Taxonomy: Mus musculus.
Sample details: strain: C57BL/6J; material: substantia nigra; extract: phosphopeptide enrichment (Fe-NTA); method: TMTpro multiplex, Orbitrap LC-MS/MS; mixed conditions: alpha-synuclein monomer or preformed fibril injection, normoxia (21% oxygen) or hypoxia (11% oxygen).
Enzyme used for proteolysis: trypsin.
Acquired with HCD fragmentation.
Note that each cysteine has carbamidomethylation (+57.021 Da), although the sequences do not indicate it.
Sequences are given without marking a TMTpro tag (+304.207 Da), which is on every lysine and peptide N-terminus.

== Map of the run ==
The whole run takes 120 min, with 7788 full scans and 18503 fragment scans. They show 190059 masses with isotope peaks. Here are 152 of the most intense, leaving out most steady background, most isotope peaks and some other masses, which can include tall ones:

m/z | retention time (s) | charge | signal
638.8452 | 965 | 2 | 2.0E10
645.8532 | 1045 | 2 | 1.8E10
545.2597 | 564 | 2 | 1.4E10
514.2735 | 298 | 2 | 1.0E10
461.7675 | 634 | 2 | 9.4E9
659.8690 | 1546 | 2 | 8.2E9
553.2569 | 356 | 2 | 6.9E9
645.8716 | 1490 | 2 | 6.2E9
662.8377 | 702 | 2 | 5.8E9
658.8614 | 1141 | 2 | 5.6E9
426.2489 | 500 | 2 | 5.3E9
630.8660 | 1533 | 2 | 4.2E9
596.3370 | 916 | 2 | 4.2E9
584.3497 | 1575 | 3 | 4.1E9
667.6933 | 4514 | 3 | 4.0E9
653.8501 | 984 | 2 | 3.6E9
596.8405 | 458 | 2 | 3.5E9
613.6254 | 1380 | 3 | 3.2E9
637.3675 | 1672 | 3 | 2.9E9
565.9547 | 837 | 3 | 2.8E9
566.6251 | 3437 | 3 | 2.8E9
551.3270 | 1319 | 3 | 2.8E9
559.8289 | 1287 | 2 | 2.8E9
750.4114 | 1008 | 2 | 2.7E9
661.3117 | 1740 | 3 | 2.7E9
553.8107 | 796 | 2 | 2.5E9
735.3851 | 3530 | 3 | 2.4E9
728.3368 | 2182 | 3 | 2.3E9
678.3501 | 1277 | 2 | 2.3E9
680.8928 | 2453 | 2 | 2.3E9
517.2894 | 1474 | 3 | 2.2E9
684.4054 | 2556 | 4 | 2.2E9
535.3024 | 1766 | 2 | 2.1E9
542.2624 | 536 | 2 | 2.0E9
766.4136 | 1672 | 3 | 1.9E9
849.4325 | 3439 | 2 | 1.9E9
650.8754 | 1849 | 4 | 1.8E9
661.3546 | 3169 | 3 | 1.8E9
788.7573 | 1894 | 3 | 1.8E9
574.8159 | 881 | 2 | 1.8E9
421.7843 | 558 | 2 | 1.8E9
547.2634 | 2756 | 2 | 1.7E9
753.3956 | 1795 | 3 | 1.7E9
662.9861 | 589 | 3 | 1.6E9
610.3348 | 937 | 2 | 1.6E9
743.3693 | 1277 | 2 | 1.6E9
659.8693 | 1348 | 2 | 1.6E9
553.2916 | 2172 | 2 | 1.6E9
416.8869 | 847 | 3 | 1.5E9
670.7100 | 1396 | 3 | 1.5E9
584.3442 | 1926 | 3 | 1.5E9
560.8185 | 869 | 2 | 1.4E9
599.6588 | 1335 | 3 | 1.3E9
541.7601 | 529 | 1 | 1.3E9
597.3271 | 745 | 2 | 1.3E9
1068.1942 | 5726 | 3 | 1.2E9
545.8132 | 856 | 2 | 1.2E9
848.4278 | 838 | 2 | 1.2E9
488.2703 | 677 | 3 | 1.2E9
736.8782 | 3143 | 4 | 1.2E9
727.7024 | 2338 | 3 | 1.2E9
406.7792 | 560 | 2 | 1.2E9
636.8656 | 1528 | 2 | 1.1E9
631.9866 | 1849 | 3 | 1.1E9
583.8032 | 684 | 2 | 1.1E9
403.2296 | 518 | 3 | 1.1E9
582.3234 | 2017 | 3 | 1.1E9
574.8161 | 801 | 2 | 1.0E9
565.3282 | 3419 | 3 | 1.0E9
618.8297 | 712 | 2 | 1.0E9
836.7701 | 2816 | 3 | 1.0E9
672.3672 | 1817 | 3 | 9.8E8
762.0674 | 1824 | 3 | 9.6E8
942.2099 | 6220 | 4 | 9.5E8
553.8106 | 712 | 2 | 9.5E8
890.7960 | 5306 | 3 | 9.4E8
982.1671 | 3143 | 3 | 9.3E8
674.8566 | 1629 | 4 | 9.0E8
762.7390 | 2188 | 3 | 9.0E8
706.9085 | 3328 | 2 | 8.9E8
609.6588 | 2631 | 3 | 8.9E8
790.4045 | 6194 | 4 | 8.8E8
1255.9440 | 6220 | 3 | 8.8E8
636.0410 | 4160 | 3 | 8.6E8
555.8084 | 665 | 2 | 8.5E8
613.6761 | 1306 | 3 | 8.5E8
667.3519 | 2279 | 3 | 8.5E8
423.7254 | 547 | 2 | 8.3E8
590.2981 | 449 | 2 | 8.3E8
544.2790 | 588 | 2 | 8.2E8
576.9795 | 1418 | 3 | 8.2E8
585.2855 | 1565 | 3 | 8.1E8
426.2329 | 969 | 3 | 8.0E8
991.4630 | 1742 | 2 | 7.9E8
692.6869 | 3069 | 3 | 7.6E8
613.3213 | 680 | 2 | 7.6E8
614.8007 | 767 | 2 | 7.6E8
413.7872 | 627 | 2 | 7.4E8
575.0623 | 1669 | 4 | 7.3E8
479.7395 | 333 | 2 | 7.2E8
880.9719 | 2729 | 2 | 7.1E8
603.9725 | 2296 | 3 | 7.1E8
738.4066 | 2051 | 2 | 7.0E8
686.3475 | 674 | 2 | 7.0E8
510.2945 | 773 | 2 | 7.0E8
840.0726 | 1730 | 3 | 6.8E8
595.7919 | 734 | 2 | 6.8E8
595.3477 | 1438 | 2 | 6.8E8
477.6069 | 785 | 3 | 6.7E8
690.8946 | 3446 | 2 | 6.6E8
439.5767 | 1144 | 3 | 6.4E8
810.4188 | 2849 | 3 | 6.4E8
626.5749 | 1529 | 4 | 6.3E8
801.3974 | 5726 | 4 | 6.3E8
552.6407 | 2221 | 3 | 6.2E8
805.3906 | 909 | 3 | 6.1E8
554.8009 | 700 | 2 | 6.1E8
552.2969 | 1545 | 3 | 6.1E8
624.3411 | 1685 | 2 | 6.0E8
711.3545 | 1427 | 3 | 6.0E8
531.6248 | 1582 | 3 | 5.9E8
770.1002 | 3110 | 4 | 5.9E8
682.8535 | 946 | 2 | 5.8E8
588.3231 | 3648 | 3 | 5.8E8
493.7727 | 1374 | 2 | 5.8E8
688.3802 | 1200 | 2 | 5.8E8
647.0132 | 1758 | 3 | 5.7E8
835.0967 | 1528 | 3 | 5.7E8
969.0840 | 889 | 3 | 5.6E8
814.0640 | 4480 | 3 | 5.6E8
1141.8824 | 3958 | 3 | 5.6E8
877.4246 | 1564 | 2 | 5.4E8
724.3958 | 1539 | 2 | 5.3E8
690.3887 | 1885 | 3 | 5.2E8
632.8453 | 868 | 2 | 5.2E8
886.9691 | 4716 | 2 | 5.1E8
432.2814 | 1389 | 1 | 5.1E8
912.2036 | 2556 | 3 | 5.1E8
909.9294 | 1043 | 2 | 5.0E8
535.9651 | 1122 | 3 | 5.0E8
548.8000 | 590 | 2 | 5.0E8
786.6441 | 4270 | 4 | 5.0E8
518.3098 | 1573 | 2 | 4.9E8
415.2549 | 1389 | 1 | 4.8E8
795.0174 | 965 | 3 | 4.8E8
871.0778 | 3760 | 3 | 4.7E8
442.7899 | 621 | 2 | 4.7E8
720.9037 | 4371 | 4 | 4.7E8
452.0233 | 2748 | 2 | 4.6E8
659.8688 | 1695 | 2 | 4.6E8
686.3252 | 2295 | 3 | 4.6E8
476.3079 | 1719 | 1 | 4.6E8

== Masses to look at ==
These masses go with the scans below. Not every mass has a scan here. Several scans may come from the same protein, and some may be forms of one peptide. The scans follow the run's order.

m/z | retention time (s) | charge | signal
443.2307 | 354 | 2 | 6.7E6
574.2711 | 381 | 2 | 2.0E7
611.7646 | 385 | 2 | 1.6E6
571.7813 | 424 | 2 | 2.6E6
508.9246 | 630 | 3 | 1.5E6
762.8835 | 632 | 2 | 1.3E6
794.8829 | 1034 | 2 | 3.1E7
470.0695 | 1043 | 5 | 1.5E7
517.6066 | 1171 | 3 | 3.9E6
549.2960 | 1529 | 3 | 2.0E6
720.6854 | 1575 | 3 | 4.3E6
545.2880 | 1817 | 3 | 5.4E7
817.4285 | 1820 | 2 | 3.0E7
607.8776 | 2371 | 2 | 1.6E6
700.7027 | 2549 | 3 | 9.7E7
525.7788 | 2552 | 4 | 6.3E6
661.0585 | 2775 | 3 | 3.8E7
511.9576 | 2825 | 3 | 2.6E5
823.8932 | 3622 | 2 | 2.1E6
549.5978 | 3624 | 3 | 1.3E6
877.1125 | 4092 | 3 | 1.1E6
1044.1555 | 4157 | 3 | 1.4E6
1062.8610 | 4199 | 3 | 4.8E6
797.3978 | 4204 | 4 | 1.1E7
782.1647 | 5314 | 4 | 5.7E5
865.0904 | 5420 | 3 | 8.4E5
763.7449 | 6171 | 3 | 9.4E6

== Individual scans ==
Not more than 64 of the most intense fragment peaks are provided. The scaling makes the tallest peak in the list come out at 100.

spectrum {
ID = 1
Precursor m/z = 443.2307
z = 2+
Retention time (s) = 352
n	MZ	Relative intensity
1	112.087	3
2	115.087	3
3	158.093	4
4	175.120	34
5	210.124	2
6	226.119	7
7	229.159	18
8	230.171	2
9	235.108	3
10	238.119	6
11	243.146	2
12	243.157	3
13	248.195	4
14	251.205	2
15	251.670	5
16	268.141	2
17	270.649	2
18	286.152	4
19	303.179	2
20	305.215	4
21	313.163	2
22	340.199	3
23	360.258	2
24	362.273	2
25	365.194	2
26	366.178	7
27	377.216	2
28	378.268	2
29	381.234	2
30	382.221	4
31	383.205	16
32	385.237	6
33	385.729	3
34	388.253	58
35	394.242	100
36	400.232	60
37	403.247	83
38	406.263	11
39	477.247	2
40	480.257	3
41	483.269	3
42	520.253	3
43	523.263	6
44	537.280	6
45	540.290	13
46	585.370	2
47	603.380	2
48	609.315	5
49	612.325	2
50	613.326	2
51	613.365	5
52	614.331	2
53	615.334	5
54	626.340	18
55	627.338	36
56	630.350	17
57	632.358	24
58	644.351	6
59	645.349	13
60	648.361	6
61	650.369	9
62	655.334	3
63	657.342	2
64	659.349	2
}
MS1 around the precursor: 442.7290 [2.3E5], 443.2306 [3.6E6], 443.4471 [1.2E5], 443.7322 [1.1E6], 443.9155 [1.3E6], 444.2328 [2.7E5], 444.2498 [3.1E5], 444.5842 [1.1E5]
Suggested sequence: no confident match

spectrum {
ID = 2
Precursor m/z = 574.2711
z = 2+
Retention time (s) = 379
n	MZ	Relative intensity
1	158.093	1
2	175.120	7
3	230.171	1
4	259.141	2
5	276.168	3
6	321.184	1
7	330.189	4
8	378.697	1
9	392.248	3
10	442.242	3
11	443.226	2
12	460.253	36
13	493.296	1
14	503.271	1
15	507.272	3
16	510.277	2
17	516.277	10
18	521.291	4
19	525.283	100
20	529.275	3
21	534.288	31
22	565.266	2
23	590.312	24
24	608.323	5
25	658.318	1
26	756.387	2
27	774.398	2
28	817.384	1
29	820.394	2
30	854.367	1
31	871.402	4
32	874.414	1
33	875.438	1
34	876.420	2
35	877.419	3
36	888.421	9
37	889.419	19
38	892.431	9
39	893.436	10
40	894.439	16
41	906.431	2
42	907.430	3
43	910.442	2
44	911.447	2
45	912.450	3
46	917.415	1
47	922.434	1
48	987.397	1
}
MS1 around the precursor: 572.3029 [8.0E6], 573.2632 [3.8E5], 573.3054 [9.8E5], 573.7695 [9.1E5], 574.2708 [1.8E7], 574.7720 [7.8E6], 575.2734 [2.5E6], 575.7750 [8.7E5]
Suggested sequence: SES[+79.9663]PSTR (firm)
Protein: Scaffold attachment factor B1 (Safb, D3YXK2) (or a close relative)
Fragment assignments: 158.093 is y1-NH3 | 175.120 is y1 | 259.141 is y2-NH3 | 276.168 is y2 | 392.248 is b1 | 442.242 is y4-H2O | 443.226 is y4-NH3 | 460.253 is y4 | 493.296 is a2 | 521.291 is b2 | 525.283 is prec-H3PO4^2 | 529.275 is y5-H3PO4 | 565.266 is prec-H2O^2 | 590.312 is b3-H3PO4 | 658.318 is y6-H3PO4 | 774.398 is b5-H3PO4 | 854.367 is b5-H2O | 875.438 is b6-H3PO4

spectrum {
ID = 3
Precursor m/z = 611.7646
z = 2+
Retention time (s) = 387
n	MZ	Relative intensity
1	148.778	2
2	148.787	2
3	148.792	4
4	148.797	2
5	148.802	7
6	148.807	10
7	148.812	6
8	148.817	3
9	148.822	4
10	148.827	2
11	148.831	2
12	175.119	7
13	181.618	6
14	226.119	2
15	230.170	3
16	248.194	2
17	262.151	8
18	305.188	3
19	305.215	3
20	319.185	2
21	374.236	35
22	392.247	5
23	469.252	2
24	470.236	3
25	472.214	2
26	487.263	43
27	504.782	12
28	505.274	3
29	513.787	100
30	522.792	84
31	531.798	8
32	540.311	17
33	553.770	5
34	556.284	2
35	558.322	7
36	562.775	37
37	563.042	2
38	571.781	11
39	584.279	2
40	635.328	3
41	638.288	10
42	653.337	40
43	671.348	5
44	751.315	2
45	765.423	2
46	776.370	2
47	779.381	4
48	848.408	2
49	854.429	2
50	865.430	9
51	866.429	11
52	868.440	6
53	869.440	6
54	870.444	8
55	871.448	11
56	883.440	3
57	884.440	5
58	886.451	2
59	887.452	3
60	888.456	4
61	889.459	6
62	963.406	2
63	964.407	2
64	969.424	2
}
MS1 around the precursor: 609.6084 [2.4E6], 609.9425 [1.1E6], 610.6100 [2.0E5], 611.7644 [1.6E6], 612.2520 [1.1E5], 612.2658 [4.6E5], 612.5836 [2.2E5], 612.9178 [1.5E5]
Suggested sequence: S[+79.9663]PS[+79.9663]PQSR (firm)
Protein: Phosphatidylinositol 4,5-bisphosphate 5-phosphatase A (Inpp5j, P59644)
Fragment assignments: 175.119 is y1 | 262.151 is y2 | 305.215 is cleaved tag | 469.252 is y4-H2O | 470.236 is y4-NH3 | 472.214 is b1 | 487.263 is y4 | 556.284 is y5-H3PO4 | 562.775 is prec-H3PO4^2 | 638.288 is b3-H3PO4 | 653.337 is y6-H3PO4 | 751.315 is y6

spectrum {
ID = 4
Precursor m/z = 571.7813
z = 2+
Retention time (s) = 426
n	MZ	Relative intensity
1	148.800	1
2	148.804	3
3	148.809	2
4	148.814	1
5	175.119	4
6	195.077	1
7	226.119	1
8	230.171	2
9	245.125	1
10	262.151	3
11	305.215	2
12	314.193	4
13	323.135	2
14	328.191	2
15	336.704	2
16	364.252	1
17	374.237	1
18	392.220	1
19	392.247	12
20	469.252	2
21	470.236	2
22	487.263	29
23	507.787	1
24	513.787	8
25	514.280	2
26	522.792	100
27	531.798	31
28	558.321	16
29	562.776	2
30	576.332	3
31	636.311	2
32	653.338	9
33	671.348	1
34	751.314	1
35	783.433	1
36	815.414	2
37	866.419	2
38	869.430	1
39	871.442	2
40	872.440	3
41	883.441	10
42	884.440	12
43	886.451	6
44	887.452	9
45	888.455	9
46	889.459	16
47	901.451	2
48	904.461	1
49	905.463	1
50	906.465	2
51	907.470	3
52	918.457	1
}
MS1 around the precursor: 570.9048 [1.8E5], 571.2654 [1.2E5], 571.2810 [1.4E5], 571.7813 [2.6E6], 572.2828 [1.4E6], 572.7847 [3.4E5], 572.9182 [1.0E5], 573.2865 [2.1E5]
Relative to scan 3, this peptide measures about 79.97 Da lighter. The peaks in common include that scan's y1, y2, y4 and y6. Moved by the same mass: scan 3's b1 to 392.247.
Suggested sequence: SPS[+79.9663]PQSR (firm)
Protein: Phosphatidylinositol 4,5-bisphosphate 5-phosphatase A (Inpp5j, P59644)
Fragment assignments: 175.119 is y1 | 226.119 is int(PQ) | 245.125 is y2-NH3 | 262.151 is y2 | 305.215 is cleaved tag | 364.252 is a1 | 392.247 is b1 | 469.252 is y4-H2O | 470.236 is y4-NH3 | 487.263 is y4 | 522.792 is prec-H3PO4^2 | 558.321 is b3-H3PO4 | 562.776 is prec-H2O^2 | 653.338 is y6-H3PO4 | 751.314 is y6 | 783.433 is b5-H3PO4

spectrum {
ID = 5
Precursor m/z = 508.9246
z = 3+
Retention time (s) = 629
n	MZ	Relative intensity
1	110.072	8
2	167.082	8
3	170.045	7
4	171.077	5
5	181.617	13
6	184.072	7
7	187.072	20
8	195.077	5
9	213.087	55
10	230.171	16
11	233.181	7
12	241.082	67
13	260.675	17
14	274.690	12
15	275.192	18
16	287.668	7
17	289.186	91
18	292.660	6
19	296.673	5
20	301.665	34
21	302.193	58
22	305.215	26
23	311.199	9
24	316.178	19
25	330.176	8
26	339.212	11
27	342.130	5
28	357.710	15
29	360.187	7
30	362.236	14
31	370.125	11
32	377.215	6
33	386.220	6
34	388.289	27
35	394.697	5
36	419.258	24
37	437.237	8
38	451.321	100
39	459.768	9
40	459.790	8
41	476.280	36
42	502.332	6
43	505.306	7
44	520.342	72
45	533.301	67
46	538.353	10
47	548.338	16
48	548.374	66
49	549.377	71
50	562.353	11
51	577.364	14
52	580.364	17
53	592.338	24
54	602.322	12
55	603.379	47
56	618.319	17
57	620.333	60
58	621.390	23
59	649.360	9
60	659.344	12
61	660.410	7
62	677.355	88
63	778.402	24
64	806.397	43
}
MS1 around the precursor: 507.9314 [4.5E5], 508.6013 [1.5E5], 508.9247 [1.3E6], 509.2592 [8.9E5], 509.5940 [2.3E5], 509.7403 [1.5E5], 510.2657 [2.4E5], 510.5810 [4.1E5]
Suggested sequence: GGGGSGETS[+79.9663]K (firm)
Protein: Formin-2 (Fmn2, Q9JL04)
Fragment assignments: 260.675 is y2-H3PO4^2 | 305.215 is cleaved tag | 311.199 is y3-H3PO4^2 | 360.187 is y3^2 | 362.236 is b1 | 419.258 is b2 | 451.321 is y1 | 476.280 is b3 | 505.306 is a4 | 520.342 is y2-H3PO4 | 533.301 is b4 | 592.338 is a5 | 602.322 is b5-H2O | 618.319 is y2 | 620.333 is b5 | 621.390 is y3-H3PO4 | 649.360 is a6 | 659.344 is b6-H2O | 677.355 is b6 | 778.402 is a7 | 806.397 is b7

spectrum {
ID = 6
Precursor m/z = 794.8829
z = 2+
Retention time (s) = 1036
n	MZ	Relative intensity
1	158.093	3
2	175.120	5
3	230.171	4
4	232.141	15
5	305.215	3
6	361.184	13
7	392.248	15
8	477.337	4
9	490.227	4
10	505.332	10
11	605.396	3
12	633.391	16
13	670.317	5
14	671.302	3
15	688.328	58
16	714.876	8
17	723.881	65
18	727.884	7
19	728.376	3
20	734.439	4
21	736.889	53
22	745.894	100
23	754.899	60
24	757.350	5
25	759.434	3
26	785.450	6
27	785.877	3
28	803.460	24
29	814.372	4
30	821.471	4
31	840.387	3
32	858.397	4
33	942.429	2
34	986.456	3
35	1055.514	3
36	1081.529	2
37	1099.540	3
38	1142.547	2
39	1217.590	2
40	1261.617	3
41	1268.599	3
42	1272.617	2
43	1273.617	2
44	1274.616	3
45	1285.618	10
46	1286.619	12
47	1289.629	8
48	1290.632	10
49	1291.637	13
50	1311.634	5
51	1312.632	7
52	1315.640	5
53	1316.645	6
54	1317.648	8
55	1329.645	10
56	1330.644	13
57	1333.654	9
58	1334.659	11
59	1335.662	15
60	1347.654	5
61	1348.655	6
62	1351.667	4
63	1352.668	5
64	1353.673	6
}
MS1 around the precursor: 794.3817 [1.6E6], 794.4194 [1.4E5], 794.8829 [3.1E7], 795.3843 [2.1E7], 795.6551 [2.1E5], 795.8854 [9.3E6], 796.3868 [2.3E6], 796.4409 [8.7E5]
Suggested sequence: SIQTS[+79.9663]PTEEGR (firm)
Protein: Formin-2 (Fmn2, Q9JL04)
Fragment assignments: 158.093 is y1-NH3 | 175.120 is y1 | 232.141 is y2 | 305.215 is cleaved tag | 361.184 is y3 | 392.248 is b1 | 477.337 is a2 | 490.227 is y4 | 505.332 is b2 | 605.396 is a3 | 633.391 is b3 | 670.317 is y6-H2O | 671.302 is y6-NH3 | 688.328 is y6 | 734.439 is b4 | 745.894 is prec-H3PO4^2 | 757.350 is y7-H3PO4 | 785.877 is prec-H2O^2 | 803.460 is b5-H3PO4 | 858.397 is y8-H3PO4 | 986.456 is y9-H3PO4 | 1081.529 is b7-H2O | 1099.540 is b7

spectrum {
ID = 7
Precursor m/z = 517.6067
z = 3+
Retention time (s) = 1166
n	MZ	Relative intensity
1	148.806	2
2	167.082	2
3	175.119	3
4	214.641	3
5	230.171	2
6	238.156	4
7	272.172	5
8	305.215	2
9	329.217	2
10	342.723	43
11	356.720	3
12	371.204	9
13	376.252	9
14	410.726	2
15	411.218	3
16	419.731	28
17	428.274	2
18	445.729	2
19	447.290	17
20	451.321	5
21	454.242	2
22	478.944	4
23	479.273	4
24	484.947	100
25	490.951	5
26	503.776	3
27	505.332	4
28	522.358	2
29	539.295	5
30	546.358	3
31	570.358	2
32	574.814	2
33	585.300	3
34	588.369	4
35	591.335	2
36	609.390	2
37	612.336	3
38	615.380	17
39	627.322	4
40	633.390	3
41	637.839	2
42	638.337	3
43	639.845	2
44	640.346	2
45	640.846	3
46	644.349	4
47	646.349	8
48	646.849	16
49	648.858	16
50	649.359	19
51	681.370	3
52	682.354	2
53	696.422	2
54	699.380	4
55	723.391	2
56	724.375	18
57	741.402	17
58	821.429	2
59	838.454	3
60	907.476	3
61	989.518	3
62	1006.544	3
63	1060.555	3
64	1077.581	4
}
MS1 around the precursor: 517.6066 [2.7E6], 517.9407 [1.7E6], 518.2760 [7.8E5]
Suggested sequence: AAVS[+79.9663]PPSERPR (firm)
Protein: Phosphatidylinositol 4,5-bisphosphate 5-phosphatase A (Inpp5j, P59644)
Fragment assignments: 175.119 is y1 | 214.641 is y3^2 | 272.172 is y2 | 305.215 is cleaved tag | 371.204 is y6^2 | 376.252 is b1 | 410.726 is y7-H2O^2 | 411.218 is y7-NH3^2 | 419.731 is y7^2 | 428.274 is y3 | 447.290 is b2 | 454.242 is y8-H3PO4^2 | 484.947 is prec-H3PO4^3 | 503.776 is y9-H3PO4^2 | 546.358 is b3 | 591.335 is b9-H3PO4^2 | 615.380 is b4-H3PO4 | 627.322 is y5-NH3 | 644.349 is y5 | 723.391 is y6-H2O | 724.375 is y6-NH3 | 741.402 is y6 | 821.429 is y7-NH3 | 838.454 is y7 | 1006.544 is y9-H3PO4 | 1077.581 is y10-H3PO4

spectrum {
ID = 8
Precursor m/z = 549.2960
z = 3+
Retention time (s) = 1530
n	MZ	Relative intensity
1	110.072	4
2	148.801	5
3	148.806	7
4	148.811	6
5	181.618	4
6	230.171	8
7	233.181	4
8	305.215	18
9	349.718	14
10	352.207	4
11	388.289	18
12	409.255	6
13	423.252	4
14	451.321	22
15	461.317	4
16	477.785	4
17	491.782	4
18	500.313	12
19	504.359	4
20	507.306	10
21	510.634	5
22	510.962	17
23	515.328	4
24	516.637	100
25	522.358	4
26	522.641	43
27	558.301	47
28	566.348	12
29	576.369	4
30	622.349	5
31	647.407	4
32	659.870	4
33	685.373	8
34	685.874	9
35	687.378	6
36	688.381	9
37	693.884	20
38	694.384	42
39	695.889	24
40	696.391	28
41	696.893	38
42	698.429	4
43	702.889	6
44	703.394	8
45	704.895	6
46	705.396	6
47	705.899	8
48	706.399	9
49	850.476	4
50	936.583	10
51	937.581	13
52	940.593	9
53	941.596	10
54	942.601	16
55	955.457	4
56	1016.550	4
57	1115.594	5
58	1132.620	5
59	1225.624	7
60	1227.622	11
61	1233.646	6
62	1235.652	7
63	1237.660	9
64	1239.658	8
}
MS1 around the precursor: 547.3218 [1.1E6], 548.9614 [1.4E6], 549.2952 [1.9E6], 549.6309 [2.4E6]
Suggested sequence: RAPS[+79.9663]FHDK (firm)
Protein: Cytochrome c oxidase subunit 7B, mitochondrial (Cox7b, P56393)
Fragment assignments: 110.072 is imm(H) | 305.215 is cleaved tag | 349.718 is b4-H3PO4^2 | 352.207 is y3^2 | 423.252 is b5-H3PO4^2 | 451.321 is y1 | 461.317 is b1 | 491.782 is b6-H3PO4^2 | 504.359 is a2 | 515.328 is b2-NH3 | 516.637 is prec-H3PO4^3 | 566.348 is y2 | 698.429 is b4-H3PO4 | 850.476 is y4 | 1016.550 is y6-H3PO4

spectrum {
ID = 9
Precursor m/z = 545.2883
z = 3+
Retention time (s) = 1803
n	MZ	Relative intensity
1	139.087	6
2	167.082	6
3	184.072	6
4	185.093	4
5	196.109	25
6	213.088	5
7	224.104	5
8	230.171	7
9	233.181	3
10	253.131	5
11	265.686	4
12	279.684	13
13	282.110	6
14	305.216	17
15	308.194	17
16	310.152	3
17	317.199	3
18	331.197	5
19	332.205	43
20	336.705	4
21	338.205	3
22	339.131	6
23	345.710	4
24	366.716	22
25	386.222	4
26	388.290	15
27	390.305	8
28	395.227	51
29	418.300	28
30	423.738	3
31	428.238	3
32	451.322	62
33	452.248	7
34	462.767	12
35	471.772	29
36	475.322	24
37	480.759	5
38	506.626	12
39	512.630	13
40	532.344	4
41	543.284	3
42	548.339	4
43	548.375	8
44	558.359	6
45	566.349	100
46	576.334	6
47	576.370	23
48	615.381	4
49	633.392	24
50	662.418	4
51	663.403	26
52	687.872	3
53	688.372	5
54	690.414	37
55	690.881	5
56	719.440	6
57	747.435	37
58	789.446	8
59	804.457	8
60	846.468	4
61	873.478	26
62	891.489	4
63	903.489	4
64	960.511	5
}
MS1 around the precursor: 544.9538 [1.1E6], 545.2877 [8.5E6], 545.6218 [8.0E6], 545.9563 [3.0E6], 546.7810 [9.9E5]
Suggested sequence: LGTGGGGS[+79.9663]PDK (firm)
Protein: E3 ubiquitin-protein ligase CHIP (Stub1, Q9WUD1)
Fragment assignments: 185.093 is int(PD-CO) | 213.088 is int(PD) | 305.216 is cleaved tag | 332.205 is y3^2 | 366.716 is y4-H3PO4^2 | 390.305 is a1 | 395.227 is y5-H3PO4^2 | 418.300 is b1 | 423.738 is y6-H3PO4^2 | 451.322 is y1 | 452.248 is y7-H3PO4^2 | 475.322 is b2 | 480.759 is y8-H3PO4^2 | 512.630 is prec-H3PO4^3 | 548.339 is y2-H2O | 548.375 is a3 | 558.359 is b3-H2O | 566.349 is y2 | 576.370 is b3 | 615.381 is b4-H2O | 633.392 is b4 | 662.418 is a5 | 663.403 is y3 | 690.414 is b5 | 719.440 is a6 | 747.435 is b6 | 789.446 is y5-H3PO4 | 804.457 is b7 | 846.468 is y6-H3PO4 | 873.478 is b8-H3PO4 | 903.489 is y7-H3PO4 | 960.511 is y8-H3PO4

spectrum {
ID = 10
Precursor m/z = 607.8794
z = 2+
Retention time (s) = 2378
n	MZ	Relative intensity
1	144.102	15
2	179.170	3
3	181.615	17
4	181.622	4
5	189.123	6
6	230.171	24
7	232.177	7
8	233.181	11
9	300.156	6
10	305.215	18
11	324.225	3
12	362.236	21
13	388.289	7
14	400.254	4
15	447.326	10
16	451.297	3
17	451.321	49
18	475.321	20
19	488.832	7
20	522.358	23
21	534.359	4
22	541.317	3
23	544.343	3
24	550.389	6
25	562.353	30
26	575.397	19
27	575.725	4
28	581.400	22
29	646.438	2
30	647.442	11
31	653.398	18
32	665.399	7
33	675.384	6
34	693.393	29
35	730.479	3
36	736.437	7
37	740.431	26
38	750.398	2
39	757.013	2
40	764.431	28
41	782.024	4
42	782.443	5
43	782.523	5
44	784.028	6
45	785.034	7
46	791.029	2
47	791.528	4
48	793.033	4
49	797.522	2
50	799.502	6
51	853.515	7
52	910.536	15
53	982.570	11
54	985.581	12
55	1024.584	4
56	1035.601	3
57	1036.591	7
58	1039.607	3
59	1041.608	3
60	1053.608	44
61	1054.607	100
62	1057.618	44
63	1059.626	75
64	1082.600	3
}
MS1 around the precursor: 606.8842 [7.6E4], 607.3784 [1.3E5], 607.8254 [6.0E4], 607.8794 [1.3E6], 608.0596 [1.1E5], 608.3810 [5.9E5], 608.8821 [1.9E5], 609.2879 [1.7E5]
Suggested sequence: no confident match

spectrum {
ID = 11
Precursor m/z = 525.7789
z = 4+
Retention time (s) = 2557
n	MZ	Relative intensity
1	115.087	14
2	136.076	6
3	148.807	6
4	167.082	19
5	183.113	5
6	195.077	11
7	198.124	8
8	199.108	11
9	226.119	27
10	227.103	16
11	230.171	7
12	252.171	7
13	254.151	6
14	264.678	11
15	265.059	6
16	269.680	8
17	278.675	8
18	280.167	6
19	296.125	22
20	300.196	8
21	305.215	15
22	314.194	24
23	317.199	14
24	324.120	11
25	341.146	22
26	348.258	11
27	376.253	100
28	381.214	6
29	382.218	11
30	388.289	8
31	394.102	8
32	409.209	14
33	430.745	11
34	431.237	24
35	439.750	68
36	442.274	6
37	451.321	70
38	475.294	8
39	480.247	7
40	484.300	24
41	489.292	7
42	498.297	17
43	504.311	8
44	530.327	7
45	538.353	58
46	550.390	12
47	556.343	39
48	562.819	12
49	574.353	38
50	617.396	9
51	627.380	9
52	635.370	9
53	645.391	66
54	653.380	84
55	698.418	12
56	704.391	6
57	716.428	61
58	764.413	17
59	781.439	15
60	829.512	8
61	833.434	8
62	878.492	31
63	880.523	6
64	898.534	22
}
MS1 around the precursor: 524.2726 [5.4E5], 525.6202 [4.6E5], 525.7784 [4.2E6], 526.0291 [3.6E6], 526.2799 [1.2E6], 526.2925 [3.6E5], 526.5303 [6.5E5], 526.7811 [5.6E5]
Suggested sequence: APTAALS[+79.9663]PEPQDSK (firm)
Protein: Scaffold attachment factor B1 (Safb, D3YXK2) (or a close relative)
Fragment assignments: 198.124 is int(PQ-CO) | 199.108 is int(PT) | 226.119 is int(PQ) | 227.103 is int(PE) | 265.059 is int(S[+79.9663]P) | 269.680 is y2^2 | 305.215 is cleaved tag | 341.146 is int(PQD) | 348.258 is a1 | 376.253 is b1 | 382.218 is y4-H2O^2 | 394.102 is int(S[+79.9663]PE) | 430.745 is y5-H2O^2 | 431.237 is y5-NH3^2 | 439.750 is y5^2 | 451.321 is y1 | 538.353 is y2 | 556.343 is b3-H2O | 574.353 is b3 | 617.396 is a4 | 627.380 is b4-H2O | 635.370 is y3-H2O | 645.391 is b4 | 653.380 is y3 | 698.418 is b5-H2O | 716.428 is b5 | 764.413 is y4-NH3 | 781.439 is y4 | 829.512 is b6 | 878.492 is y5 | 898.534 is b7-H3PO4

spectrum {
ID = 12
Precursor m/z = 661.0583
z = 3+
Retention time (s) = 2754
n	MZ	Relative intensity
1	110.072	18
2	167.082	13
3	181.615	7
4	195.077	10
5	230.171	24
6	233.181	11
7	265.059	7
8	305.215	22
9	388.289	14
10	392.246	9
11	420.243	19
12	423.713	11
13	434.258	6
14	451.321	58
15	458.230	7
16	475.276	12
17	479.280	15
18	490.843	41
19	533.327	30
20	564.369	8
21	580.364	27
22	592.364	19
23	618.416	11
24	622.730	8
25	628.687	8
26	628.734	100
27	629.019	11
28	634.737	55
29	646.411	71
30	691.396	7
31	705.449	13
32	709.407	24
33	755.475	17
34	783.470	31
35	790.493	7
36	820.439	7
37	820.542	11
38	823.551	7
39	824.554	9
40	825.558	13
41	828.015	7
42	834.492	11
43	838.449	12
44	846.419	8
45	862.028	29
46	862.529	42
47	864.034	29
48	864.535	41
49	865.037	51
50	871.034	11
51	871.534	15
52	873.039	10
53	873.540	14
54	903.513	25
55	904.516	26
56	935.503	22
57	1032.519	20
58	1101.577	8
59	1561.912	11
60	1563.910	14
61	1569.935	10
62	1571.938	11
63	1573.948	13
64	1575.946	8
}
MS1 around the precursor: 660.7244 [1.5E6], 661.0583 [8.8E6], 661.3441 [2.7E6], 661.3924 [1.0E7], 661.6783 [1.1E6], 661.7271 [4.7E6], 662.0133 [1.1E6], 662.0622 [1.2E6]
Suggested sequence: SSILES[+79.9663]PKK (firm)
Protein: Formin-2 (Fmn2, Q9JL04)
Fragment assignments: 305.215 is cleaved tag | 392.246 is b1 | 451.321 is y1 | 479.280 is b2 | 490.843 is y3^2 | 564.369 is a3 | 592.364 is b3 | 646.411 is y6-H3PO4^2 | 705.449 is b4 | 834.492 is b5 | 903.513 is b6-H3PO4 | 904.516 is b6-H3PO4 isotope

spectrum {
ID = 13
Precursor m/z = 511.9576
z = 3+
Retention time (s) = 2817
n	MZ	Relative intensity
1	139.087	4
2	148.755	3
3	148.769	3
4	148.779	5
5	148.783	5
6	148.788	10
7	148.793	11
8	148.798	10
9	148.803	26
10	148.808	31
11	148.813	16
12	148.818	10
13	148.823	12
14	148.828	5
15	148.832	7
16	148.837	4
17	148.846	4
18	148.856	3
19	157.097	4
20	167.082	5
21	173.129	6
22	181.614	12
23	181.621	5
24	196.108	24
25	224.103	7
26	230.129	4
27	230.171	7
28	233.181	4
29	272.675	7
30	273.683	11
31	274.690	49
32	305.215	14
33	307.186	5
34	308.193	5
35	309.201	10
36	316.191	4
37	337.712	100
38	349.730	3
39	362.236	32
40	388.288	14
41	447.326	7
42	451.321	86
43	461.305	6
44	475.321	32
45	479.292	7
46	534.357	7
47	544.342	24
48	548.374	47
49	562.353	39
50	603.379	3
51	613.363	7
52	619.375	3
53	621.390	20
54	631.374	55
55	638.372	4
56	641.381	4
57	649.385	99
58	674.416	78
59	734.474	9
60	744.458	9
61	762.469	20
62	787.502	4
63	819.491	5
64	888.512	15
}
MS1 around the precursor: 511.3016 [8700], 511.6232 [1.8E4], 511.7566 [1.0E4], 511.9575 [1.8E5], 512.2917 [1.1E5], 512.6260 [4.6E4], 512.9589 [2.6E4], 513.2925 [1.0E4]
Suggested sequence: GLSSLGS[+79.9663]PK (firm)
Protein: Surfeit locus protein 6 (Surf6, P70279)
Fragment assignments: 274.690 is y2^2 | 305.215 is cleaved tag | 309.201 is y3-H3PO4^2 | 337.712 is y4-H3PO4^2 | 362.236 is b1 | 447.326 is a2 | 451.321 is y1 | 475.321 is b2 | 479.292 is prec-H3PO4^3 | 534.357 is a3 | 544.342 is b3-H2O | 548.374 is y2 | 562.353 is b3 | 621.390 is a4 | 631.374 is b4-H2O | 649.385 is b4 | 674.416 is y4-H3PO4 | 734.474 is a5 | 744.458 is b5-H2O | 762.469 is b5 | 787.502 is y5-H3PO4 | 819.491 is b6 | 888.512 is b7-H3PO4

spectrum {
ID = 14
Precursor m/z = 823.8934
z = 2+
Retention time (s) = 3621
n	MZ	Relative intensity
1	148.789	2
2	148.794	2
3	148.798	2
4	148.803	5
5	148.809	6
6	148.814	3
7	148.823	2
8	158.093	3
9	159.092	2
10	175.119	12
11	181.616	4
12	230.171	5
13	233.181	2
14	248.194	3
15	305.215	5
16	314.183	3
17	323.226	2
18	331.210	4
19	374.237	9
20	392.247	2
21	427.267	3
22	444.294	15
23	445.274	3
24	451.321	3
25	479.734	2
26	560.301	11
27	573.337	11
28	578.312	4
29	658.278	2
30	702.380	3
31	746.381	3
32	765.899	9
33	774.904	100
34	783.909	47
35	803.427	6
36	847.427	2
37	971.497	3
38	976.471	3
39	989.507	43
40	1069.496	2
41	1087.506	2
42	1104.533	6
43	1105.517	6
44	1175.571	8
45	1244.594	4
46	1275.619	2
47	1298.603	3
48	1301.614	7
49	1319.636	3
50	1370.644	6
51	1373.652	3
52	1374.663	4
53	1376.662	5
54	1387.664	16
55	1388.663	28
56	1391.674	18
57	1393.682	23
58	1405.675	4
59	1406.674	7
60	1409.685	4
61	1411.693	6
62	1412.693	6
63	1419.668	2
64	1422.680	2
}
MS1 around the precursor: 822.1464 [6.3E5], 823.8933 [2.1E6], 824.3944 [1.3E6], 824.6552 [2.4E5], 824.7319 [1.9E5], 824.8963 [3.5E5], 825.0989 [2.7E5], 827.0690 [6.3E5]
Suggested sequence: S[+79.9663]ADWTEELGVR (firm)
Protein: Formin-2 (Fmn2, Q9JL04)
Fragment assignments: 158.093 is y1-NH3 | 159.092 is imm(W) | 175.119 is y1 | 305.215 is cleaved tag | 314.183 is y3-NH3 | 331.210 is y3 | 427.267 is y4-NH3 | 444.294 is y4 | 445.274 is b2-H3PO4 | 560.301 is b3-H3PO4 | 573.337 is y5 | 658.278 is b3 | 702.380 is y6 | 746.381 is b4-H3PO4 | 774.904 is prec-H3PO4^2 | 803.427 is y7 | 847.427 is b5-H3PO4 | 971.497 is y8-H2O | 976.471 is b6-H3PO4 | 989.507 is y8 | 1087.506 is y9-NH3 | 1104.533 is y9 | 1105.517 is b7-H3PO4 | 1175.571 is y10 | 1275.619 is b9-H3PO4

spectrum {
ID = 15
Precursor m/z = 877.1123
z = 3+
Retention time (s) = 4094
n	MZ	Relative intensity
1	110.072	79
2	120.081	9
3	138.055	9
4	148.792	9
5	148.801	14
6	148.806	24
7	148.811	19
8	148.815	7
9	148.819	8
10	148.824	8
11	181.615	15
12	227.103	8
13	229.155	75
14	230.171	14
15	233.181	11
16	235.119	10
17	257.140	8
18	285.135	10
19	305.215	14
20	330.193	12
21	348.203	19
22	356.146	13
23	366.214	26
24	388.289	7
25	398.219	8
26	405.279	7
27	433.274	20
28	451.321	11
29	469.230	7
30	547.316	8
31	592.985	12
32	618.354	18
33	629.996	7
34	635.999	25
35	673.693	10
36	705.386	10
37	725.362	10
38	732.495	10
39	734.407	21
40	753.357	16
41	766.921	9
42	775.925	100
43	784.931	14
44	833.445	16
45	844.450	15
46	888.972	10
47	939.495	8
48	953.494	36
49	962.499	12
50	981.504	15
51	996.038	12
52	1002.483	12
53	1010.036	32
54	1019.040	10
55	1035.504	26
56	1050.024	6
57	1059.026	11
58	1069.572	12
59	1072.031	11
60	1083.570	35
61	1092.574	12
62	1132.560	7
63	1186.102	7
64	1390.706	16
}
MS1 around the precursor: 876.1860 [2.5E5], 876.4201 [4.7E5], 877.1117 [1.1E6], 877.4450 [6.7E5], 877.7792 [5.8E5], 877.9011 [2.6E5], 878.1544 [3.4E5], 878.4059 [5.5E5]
Suggested sequence: QGGASQSDKT[+79.9663]PEELFHPL (firm)
Protein: Solute carrier family 2, facilitated glucose transporter member 1 (Slc2a1, P17809)
Fragment assignments: 110.072 is imm(H) | 120.081 is imm(F) | 227.103 is int(PE) | 229.155 is y2 | 235.119 is int(HP) | 257.140 is int(FH-CO) | 285.135 is int(FH) | 305.215 is cleaved tag | 348.203 is y3-H2O | 356.146 is int(PEE) | 366.214 is y3 | 398.219 is int(LFH) | 405.279 is a1 | 433.274 is b1 | 469.230 is int(PEEL) | 547.316 is b3 | 618.354 is b4 | 705.386 is b5 | 734.407 is b9^2 | 753.357 is int(PEELFH) | 775.925 is b10-H3PO4^2 | 833.445 is b6 | 844.450 is prec-H3PO4^3 | 888.972 is b12-H3PO4^2 | 953.494 is b13-H3PO4^2 | 981.504 is y8 | 1002.483 is b13^2 | 1010.036 is b14-H3PO4^2 | 1035.504 is b8 | 1050.024 is b14-H2O^2 | 1059.026 is b14^2 | 1083.570 is b15-H3PO4^2 | 1132.560 is b15^2

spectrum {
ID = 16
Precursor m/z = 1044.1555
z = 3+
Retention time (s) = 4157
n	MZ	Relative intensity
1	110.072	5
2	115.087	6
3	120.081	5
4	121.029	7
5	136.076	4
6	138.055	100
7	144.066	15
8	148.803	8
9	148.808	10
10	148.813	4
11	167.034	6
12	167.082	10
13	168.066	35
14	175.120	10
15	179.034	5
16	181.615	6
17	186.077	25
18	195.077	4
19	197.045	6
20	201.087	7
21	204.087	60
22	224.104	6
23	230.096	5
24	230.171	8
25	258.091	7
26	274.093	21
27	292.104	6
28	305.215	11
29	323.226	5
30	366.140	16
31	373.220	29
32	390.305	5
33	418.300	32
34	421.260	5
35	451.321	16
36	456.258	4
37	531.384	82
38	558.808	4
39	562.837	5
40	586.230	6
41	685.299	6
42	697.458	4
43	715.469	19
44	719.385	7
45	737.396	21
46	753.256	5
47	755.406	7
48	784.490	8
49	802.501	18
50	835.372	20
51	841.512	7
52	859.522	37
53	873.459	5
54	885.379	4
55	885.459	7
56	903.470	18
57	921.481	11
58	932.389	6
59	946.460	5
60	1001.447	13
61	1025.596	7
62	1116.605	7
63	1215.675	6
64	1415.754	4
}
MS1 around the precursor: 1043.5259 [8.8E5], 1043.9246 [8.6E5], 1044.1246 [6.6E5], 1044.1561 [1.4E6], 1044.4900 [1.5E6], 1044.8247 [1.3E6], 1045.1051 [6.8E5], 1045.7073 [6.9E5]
Suggested sequence: LLPSSGPCVAEVSTAEEPS[+79.9663]PPST[+79.9663]PTR (good); LLPSSGPCVAEVS[+79.9663]TAEEPSPPST[+79.9663]PTR (speculative)
Protein: Zinc finger ZZ-type and EF-hand domain-containing protein 1 (Zzef1, Q5SSH7)
Fragment assignments for the leading candidate: 175.120 is y1 | 305.215 is cleaved tag | 373.220 is y3 | 390.305 is a1 | 418.300 is b1 | 456.258 is y4-H3PO4 | 531.384 is b2 | 586.230 is int(PSSGPC) | 697.458 is b4-H2O | 715.469 is b4 | 737.396 is y7-H3PO4 | 784.490 is b5-H2O | 802.501 is b5 | 835.372 is y7 | 841.512 is b6-H2O | 859.522 is b6 | 1001.447 is y9-H3PO4 | 1116.605 is b8 | 1215.675 is b9 | 1415.754 is b11

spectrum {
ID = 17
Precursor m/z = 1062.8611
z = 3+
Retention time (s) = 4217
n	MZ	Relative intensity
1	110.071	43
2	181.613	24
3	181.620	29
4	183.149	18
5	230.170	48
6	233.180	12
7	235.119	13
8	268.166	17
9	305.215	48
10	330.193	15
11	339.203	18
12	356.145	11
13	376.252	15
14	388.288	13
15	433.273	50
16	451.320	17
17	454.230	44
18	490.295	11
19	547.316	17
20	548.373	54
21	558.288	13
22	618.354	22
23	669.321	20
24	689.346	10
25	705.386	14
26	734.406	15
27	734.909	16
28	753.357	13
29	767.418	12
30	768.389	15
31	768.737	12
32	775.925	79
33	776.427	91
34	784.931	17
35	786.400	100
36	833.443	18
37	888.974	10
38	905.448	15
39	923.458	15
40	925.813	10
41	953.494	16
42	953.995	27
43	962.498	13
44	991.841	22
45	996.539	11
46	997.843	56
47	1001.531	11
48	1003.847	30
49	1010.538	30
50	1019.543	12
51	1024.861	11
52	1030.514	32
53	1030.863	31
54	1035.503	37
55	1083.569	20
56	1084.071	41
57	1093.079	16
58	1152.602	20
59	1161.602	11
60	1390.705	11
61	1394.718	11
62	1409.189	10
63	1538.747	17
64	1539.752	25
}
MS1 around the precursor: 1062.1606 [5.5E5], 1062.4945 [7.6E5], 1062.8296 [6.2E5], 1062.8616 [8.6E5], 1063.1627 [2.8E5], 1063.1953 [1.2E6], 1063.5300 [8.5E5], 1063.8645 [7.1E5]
Compared with scan 15, this peptide measures about 557.25 Da heavier. Shared peaks include scan 15's b1, b3, b4, b5, b6, b8 and b9^2. Moved by the same mass: scan 15's y2 to 786.400 (y8 here), y3 to 923.458 (y9 here), y8 to 1538.747 (y14 here).
Suggested sequence: QGGASQSDKT[+79.9663]PEELFHPLGADSQV (firm)
Protein: Solute carrier family 2, facilitated glucose transporter member 1 (Slc2a1, P17809)
Fragment assignments: 110.071 is imm(H) | 268.166 is int(PLG) | 305.215 is cleaved tag | 339.203 is int(PLGA) | 356.145 is int(PEE) | 433.273 is b1 | 454.230 is int(PLGAD) | 490.295 is b2 | 547.316 is b3 | 618.354 is b4 | 689.346 is y7 | 705.386 is b5 | 734.406 is b9^2 | 734.909 is b9^2 isotope | 753.357 is int(PEELFH) | 768.389 is y8-H2O | 775.925 is b10-H3PO4^2 | 776.427 is b10-H3PO4^2 isotope | 786.400 is y8 | 833.443 is b6 | 888.974 is b12-H3PO4^2 | 905.448 is y9-H2O | 923.458 is y9 | 953.494 is b13-H3PO4^2 | 953.995 is b13-H3PO4^2 isotope | 1035.503 is b8 | 1083.569 is b15-H3PO4^2 | 1084.071 is b15-H3PO4^2 isotope | 1538.747 is y14 | 1539.752 is y14 isotope

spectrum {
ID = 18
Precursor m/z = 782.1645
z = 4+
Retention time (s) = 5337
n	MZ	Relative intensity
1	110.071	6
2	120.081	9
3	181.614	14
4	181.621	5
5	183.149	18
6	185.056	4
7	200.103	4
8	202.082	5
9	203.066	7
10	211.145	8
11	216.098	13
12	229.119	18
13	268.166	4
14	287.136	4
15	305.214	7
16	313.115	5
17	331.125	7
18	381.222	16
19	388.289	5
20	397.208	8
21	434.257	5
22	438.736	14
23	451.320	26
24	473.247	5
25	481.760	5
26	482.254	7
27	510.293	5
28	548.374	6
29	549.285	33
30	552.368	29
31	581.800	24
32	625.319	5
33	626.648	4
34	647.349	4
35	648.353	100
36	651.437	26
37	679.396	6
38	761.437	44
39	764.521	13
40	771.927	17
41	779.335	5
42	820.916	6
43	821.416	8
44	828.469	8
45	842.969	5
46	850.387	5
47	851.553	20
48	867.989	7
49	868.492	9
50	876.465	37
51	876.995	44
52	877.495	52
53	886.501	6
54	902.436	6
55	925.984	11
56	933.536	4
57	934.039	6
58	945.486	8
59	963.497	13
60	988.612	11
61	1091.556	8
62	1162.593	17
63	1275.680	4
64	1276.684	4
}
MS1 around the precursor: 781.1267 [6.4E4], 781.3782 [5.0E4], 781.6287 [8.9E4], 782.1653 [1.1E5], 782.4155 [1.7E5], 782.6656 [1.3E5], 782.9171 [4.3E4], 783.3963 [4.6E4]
Suggested sequence: EDVLDSQALPIGELDS[+79.9663]AHSIVTK (firm)
Protein: Formin-2 (Fmn2, Q9JL04)
Fragment assignments: 110.071 is imm(H) | 183.149 is int(LP-CO) | 185.056 is int(DS-H2O) | 200.103 is int(QA) | 203.066 is int(DS) | 211.145 is int(LP) | 216.098 is int(SQ) | 229.119 is int(LD) | 268.166 is int(PIG) | 287.136 is int(SQA) | 305.214 is cleaved tag | 313.115 is int(DSQ-H2O) | 331.125 is int(DSQ) | 397.208 is int(PIGE) | 434.257 is b1 | 451.320 is y1 | 510.293 is int(PIGEL) | 549.285 is b2 | 552.368 is y2 | 625.319 is int(PIGELD) | 648.353 is b3 | 651.437 is y3 | 761.437 is b4 | 764.521 is y4 | 771.927 is y12-H3PO4^2 | 820.916 is y12^2 | 821.416 is y12^2 isotope | 828.469 is y13-H3PO4^2 | 851.553 is y5 | 876.465 is b5 | 876.995 is y14-H3PO4^2 | 877.495 is y14-H3PO4^2 isotope | 925.984 is y14^2 | 933.536 is y15-H3PO4^2 | 934.039 is y15-H3PO4^2 isotope | 945.486 is b6-H2O | 963.497 is b6 | 988.612 is y6 | 1091.556 is b7 | 1162.593 is b8 | 1275.680 is b9 | 1276.684 is b9 isotope

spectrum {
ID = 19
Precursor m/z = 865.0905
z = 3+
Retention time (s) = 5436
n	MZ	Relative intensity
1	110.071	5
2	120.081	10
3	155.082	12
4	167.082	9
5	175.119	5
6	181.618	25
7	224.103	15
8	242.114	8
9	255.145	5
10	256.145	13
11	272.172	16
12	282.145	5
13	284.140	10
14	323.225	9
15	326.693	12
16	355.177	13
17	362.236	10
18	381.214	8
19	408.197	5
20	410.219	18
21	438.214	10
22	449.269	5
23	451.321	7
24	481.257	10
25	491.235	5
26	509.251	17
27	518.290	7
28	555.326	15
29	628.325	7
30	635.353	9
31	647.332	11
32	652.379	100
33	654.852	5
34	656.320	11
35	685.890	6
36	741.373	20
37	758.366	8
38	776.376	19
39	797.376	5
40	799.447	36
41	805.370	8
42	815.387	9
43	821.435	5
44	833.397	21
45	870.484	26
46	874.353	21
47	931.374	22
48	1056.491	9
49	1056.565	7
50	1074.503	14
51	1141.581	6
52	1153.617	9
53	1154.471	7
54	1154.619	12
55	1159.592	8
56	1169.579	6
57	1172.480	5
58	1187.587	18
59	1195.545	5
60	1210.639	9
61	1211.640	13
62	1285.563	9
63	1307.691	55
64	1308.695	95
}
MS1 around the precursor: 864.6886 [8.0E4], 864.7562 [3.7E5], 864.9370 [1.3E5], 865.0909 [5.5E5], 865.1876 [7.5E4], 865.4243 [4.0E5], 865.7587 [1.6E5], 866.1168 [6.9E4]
Suggested sequence: GSS[+79.9663]EEGPSGLPGPWAFPPSVPR selected as M+1 (good)
Protein: Phosphatidylinositol 4,5-bisphosphate 5-phosphatase A (Inpp5j, P59644)
Fragment assignments: 120.081 is imm(F) | 155.082 is int(GP) | 175.119 is y1 | 224.103 is int(GPS-H2O) | 242.114 is int(GPS) | 255.145 is y2-NH3 | 256.145 is int(PW-CO) | 272.172 is y2 | 282.145 is int(PPS) | 284.140 is int(PW) | 326.693 is y6^2 | 355.177 is int(PWA) | 362.236 is b1 | 381.214 is int(PPSV) | 438.214 is int(PGPW) | 449.269 is b2 | 509.251 is int(PGPWA) | 518.290 is b3-H3PO4 | 555.326 is y5 | 635.353 is y6-NH3 | 647.332 is b4-H3PO4 | 652.379 is y6 | 656.320 is int(PGPWAF) | 776.376 is b5-H3PO4 | 799.447 is y7 | 833.397 is b6-H3PO4 | 870.484 is y8 | 874.353 is b5 | 931.374 is b6 | 1056.565 is y9 | 1074.503 is b9-H3PO4 | 1153.617 is y10 | 1154.471 is b9-H2O | 1154.619 is y10 isotope | 1172.480 is b9 | 1187.587 is b10-H3PO4 | 1210.639 is y11 | 1211.640 is y11 isotope | 1285.563 is b10 | 1307.691 is y12 | 1308.695 is y12 isotope

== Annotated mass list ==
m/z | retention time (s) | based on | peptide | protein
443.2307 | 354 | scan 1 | not assigned | -
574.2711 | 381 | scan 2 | SES[+79.9663]PSTR | Safb (or a close relative)
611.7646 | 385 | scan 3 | S[+79.9663]PS[+79.9663]PQSR | Inpp5j
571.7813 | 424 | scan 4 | SPS[+79.9663]PQSR | Inpp5j
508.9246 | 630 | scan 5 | GGGGSGETS[+79.9663]K | Fmn2
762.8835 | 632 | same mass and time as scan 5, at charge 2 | GGGGSGETS[+79.9663]K | Fmn2
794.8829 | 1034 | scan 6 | SIQTS[+79.9663]PTEEGR | Fmn2
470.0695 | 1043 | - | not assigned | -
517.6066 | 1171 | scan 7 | AAVS[+79.9663]PPSERPR | Inpp5j
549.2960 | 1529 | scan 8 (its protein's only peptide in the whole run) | RAPS[+79.9663]FHDK | Cox7b (rests on one peptide)
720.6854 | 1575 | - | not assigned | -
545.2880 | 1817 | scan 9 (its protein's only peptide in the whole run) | LGTGGGGS[+79.9663]PDK | Stub1 (rests on one peptide)
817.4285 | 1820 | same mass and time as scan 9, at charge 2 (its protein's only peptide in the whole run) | LGTGGGGS[+79.9663]PDK | Stub1 (rests on one peptide)
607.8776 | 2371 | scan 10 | not assigned | -
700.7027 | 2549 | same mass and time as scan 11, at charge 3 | APTAALS[+79.9663]PEPQDSK | Safb (or a close relative)
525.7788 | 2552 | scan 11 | APTAALS[+79.9663]PEPQDSK | Safb (or a close relative)
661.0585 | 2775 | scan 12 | SSILES[+79.9663]PKK | Fmn2
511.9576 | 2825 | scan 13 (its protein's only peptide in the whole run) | GLSSLGS[+79.9663]PK | Surf6 (rests on one peptide)
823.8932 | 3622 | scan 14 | S[+79.9663]ADWTEELGVR | Fmn2
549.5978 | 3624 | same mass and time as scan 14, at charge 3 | S[+79.9663]ADWTEELGVR | Fmn2
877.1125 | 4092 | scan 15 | QGGASQSDKT[+79.9663]PEELFHPL | Slc2a1
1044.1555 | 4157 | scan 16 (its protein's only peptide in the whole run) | LLPSSGPCVAEVSTAEEPS[+79.9663]PPST[+79.9663]PTR (site uncertain) | Zzef1 (rests on one peptide)
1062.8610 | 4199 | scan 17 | QGGASQSDKT[+79.9663]PEELFHPLGADSQV | Slc2a1
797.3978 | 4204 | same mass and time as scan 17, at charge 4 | QGGASQSDKT[+79.9663]PEELFHPLGADSQV | Slc2a1
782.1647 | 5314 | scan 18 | EDVLDSQALPIGELDS[+79.9663]AHSIVTK | Fmn2
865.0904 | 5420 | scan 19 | GSS[+79.9663]EEGPSGLPGPWAFPPSVPR selected as M+1 | Inpp5j
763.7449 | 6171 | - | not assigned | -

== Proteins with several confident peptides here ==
- Scans 2 and 11: 2 peptides of Scaffold attachment factor B1 (Safb, D3YXK2). These scans cover residues 296-302 and 360-373 of its 937 residues. Each could also come from a close relative.
- Scans 3, 4, 7 and 19: 3 peptides of Phosphatidylinositol 4,5-bisphosphate 5-phosphatase A (Inpp5j, P59644). These scans cover residues 66-76, 909-915 and 932-953 of its 1003 residues.
- Scans 5, 6, 12, 14 and 18: 5 peptides of Formin-2 (Fmn2, Q9JL04). These scans cover residues 50-59, 91-113, 459-469, 624-632 and 720-730 of its 1578 residues.
- Scans 15 and 17: 2 peptides of Solute carrier family 2, facilitated glucose transporter member 1 (Slc2a1, P17809). These scans cover residues 469-492 of its 492 residues.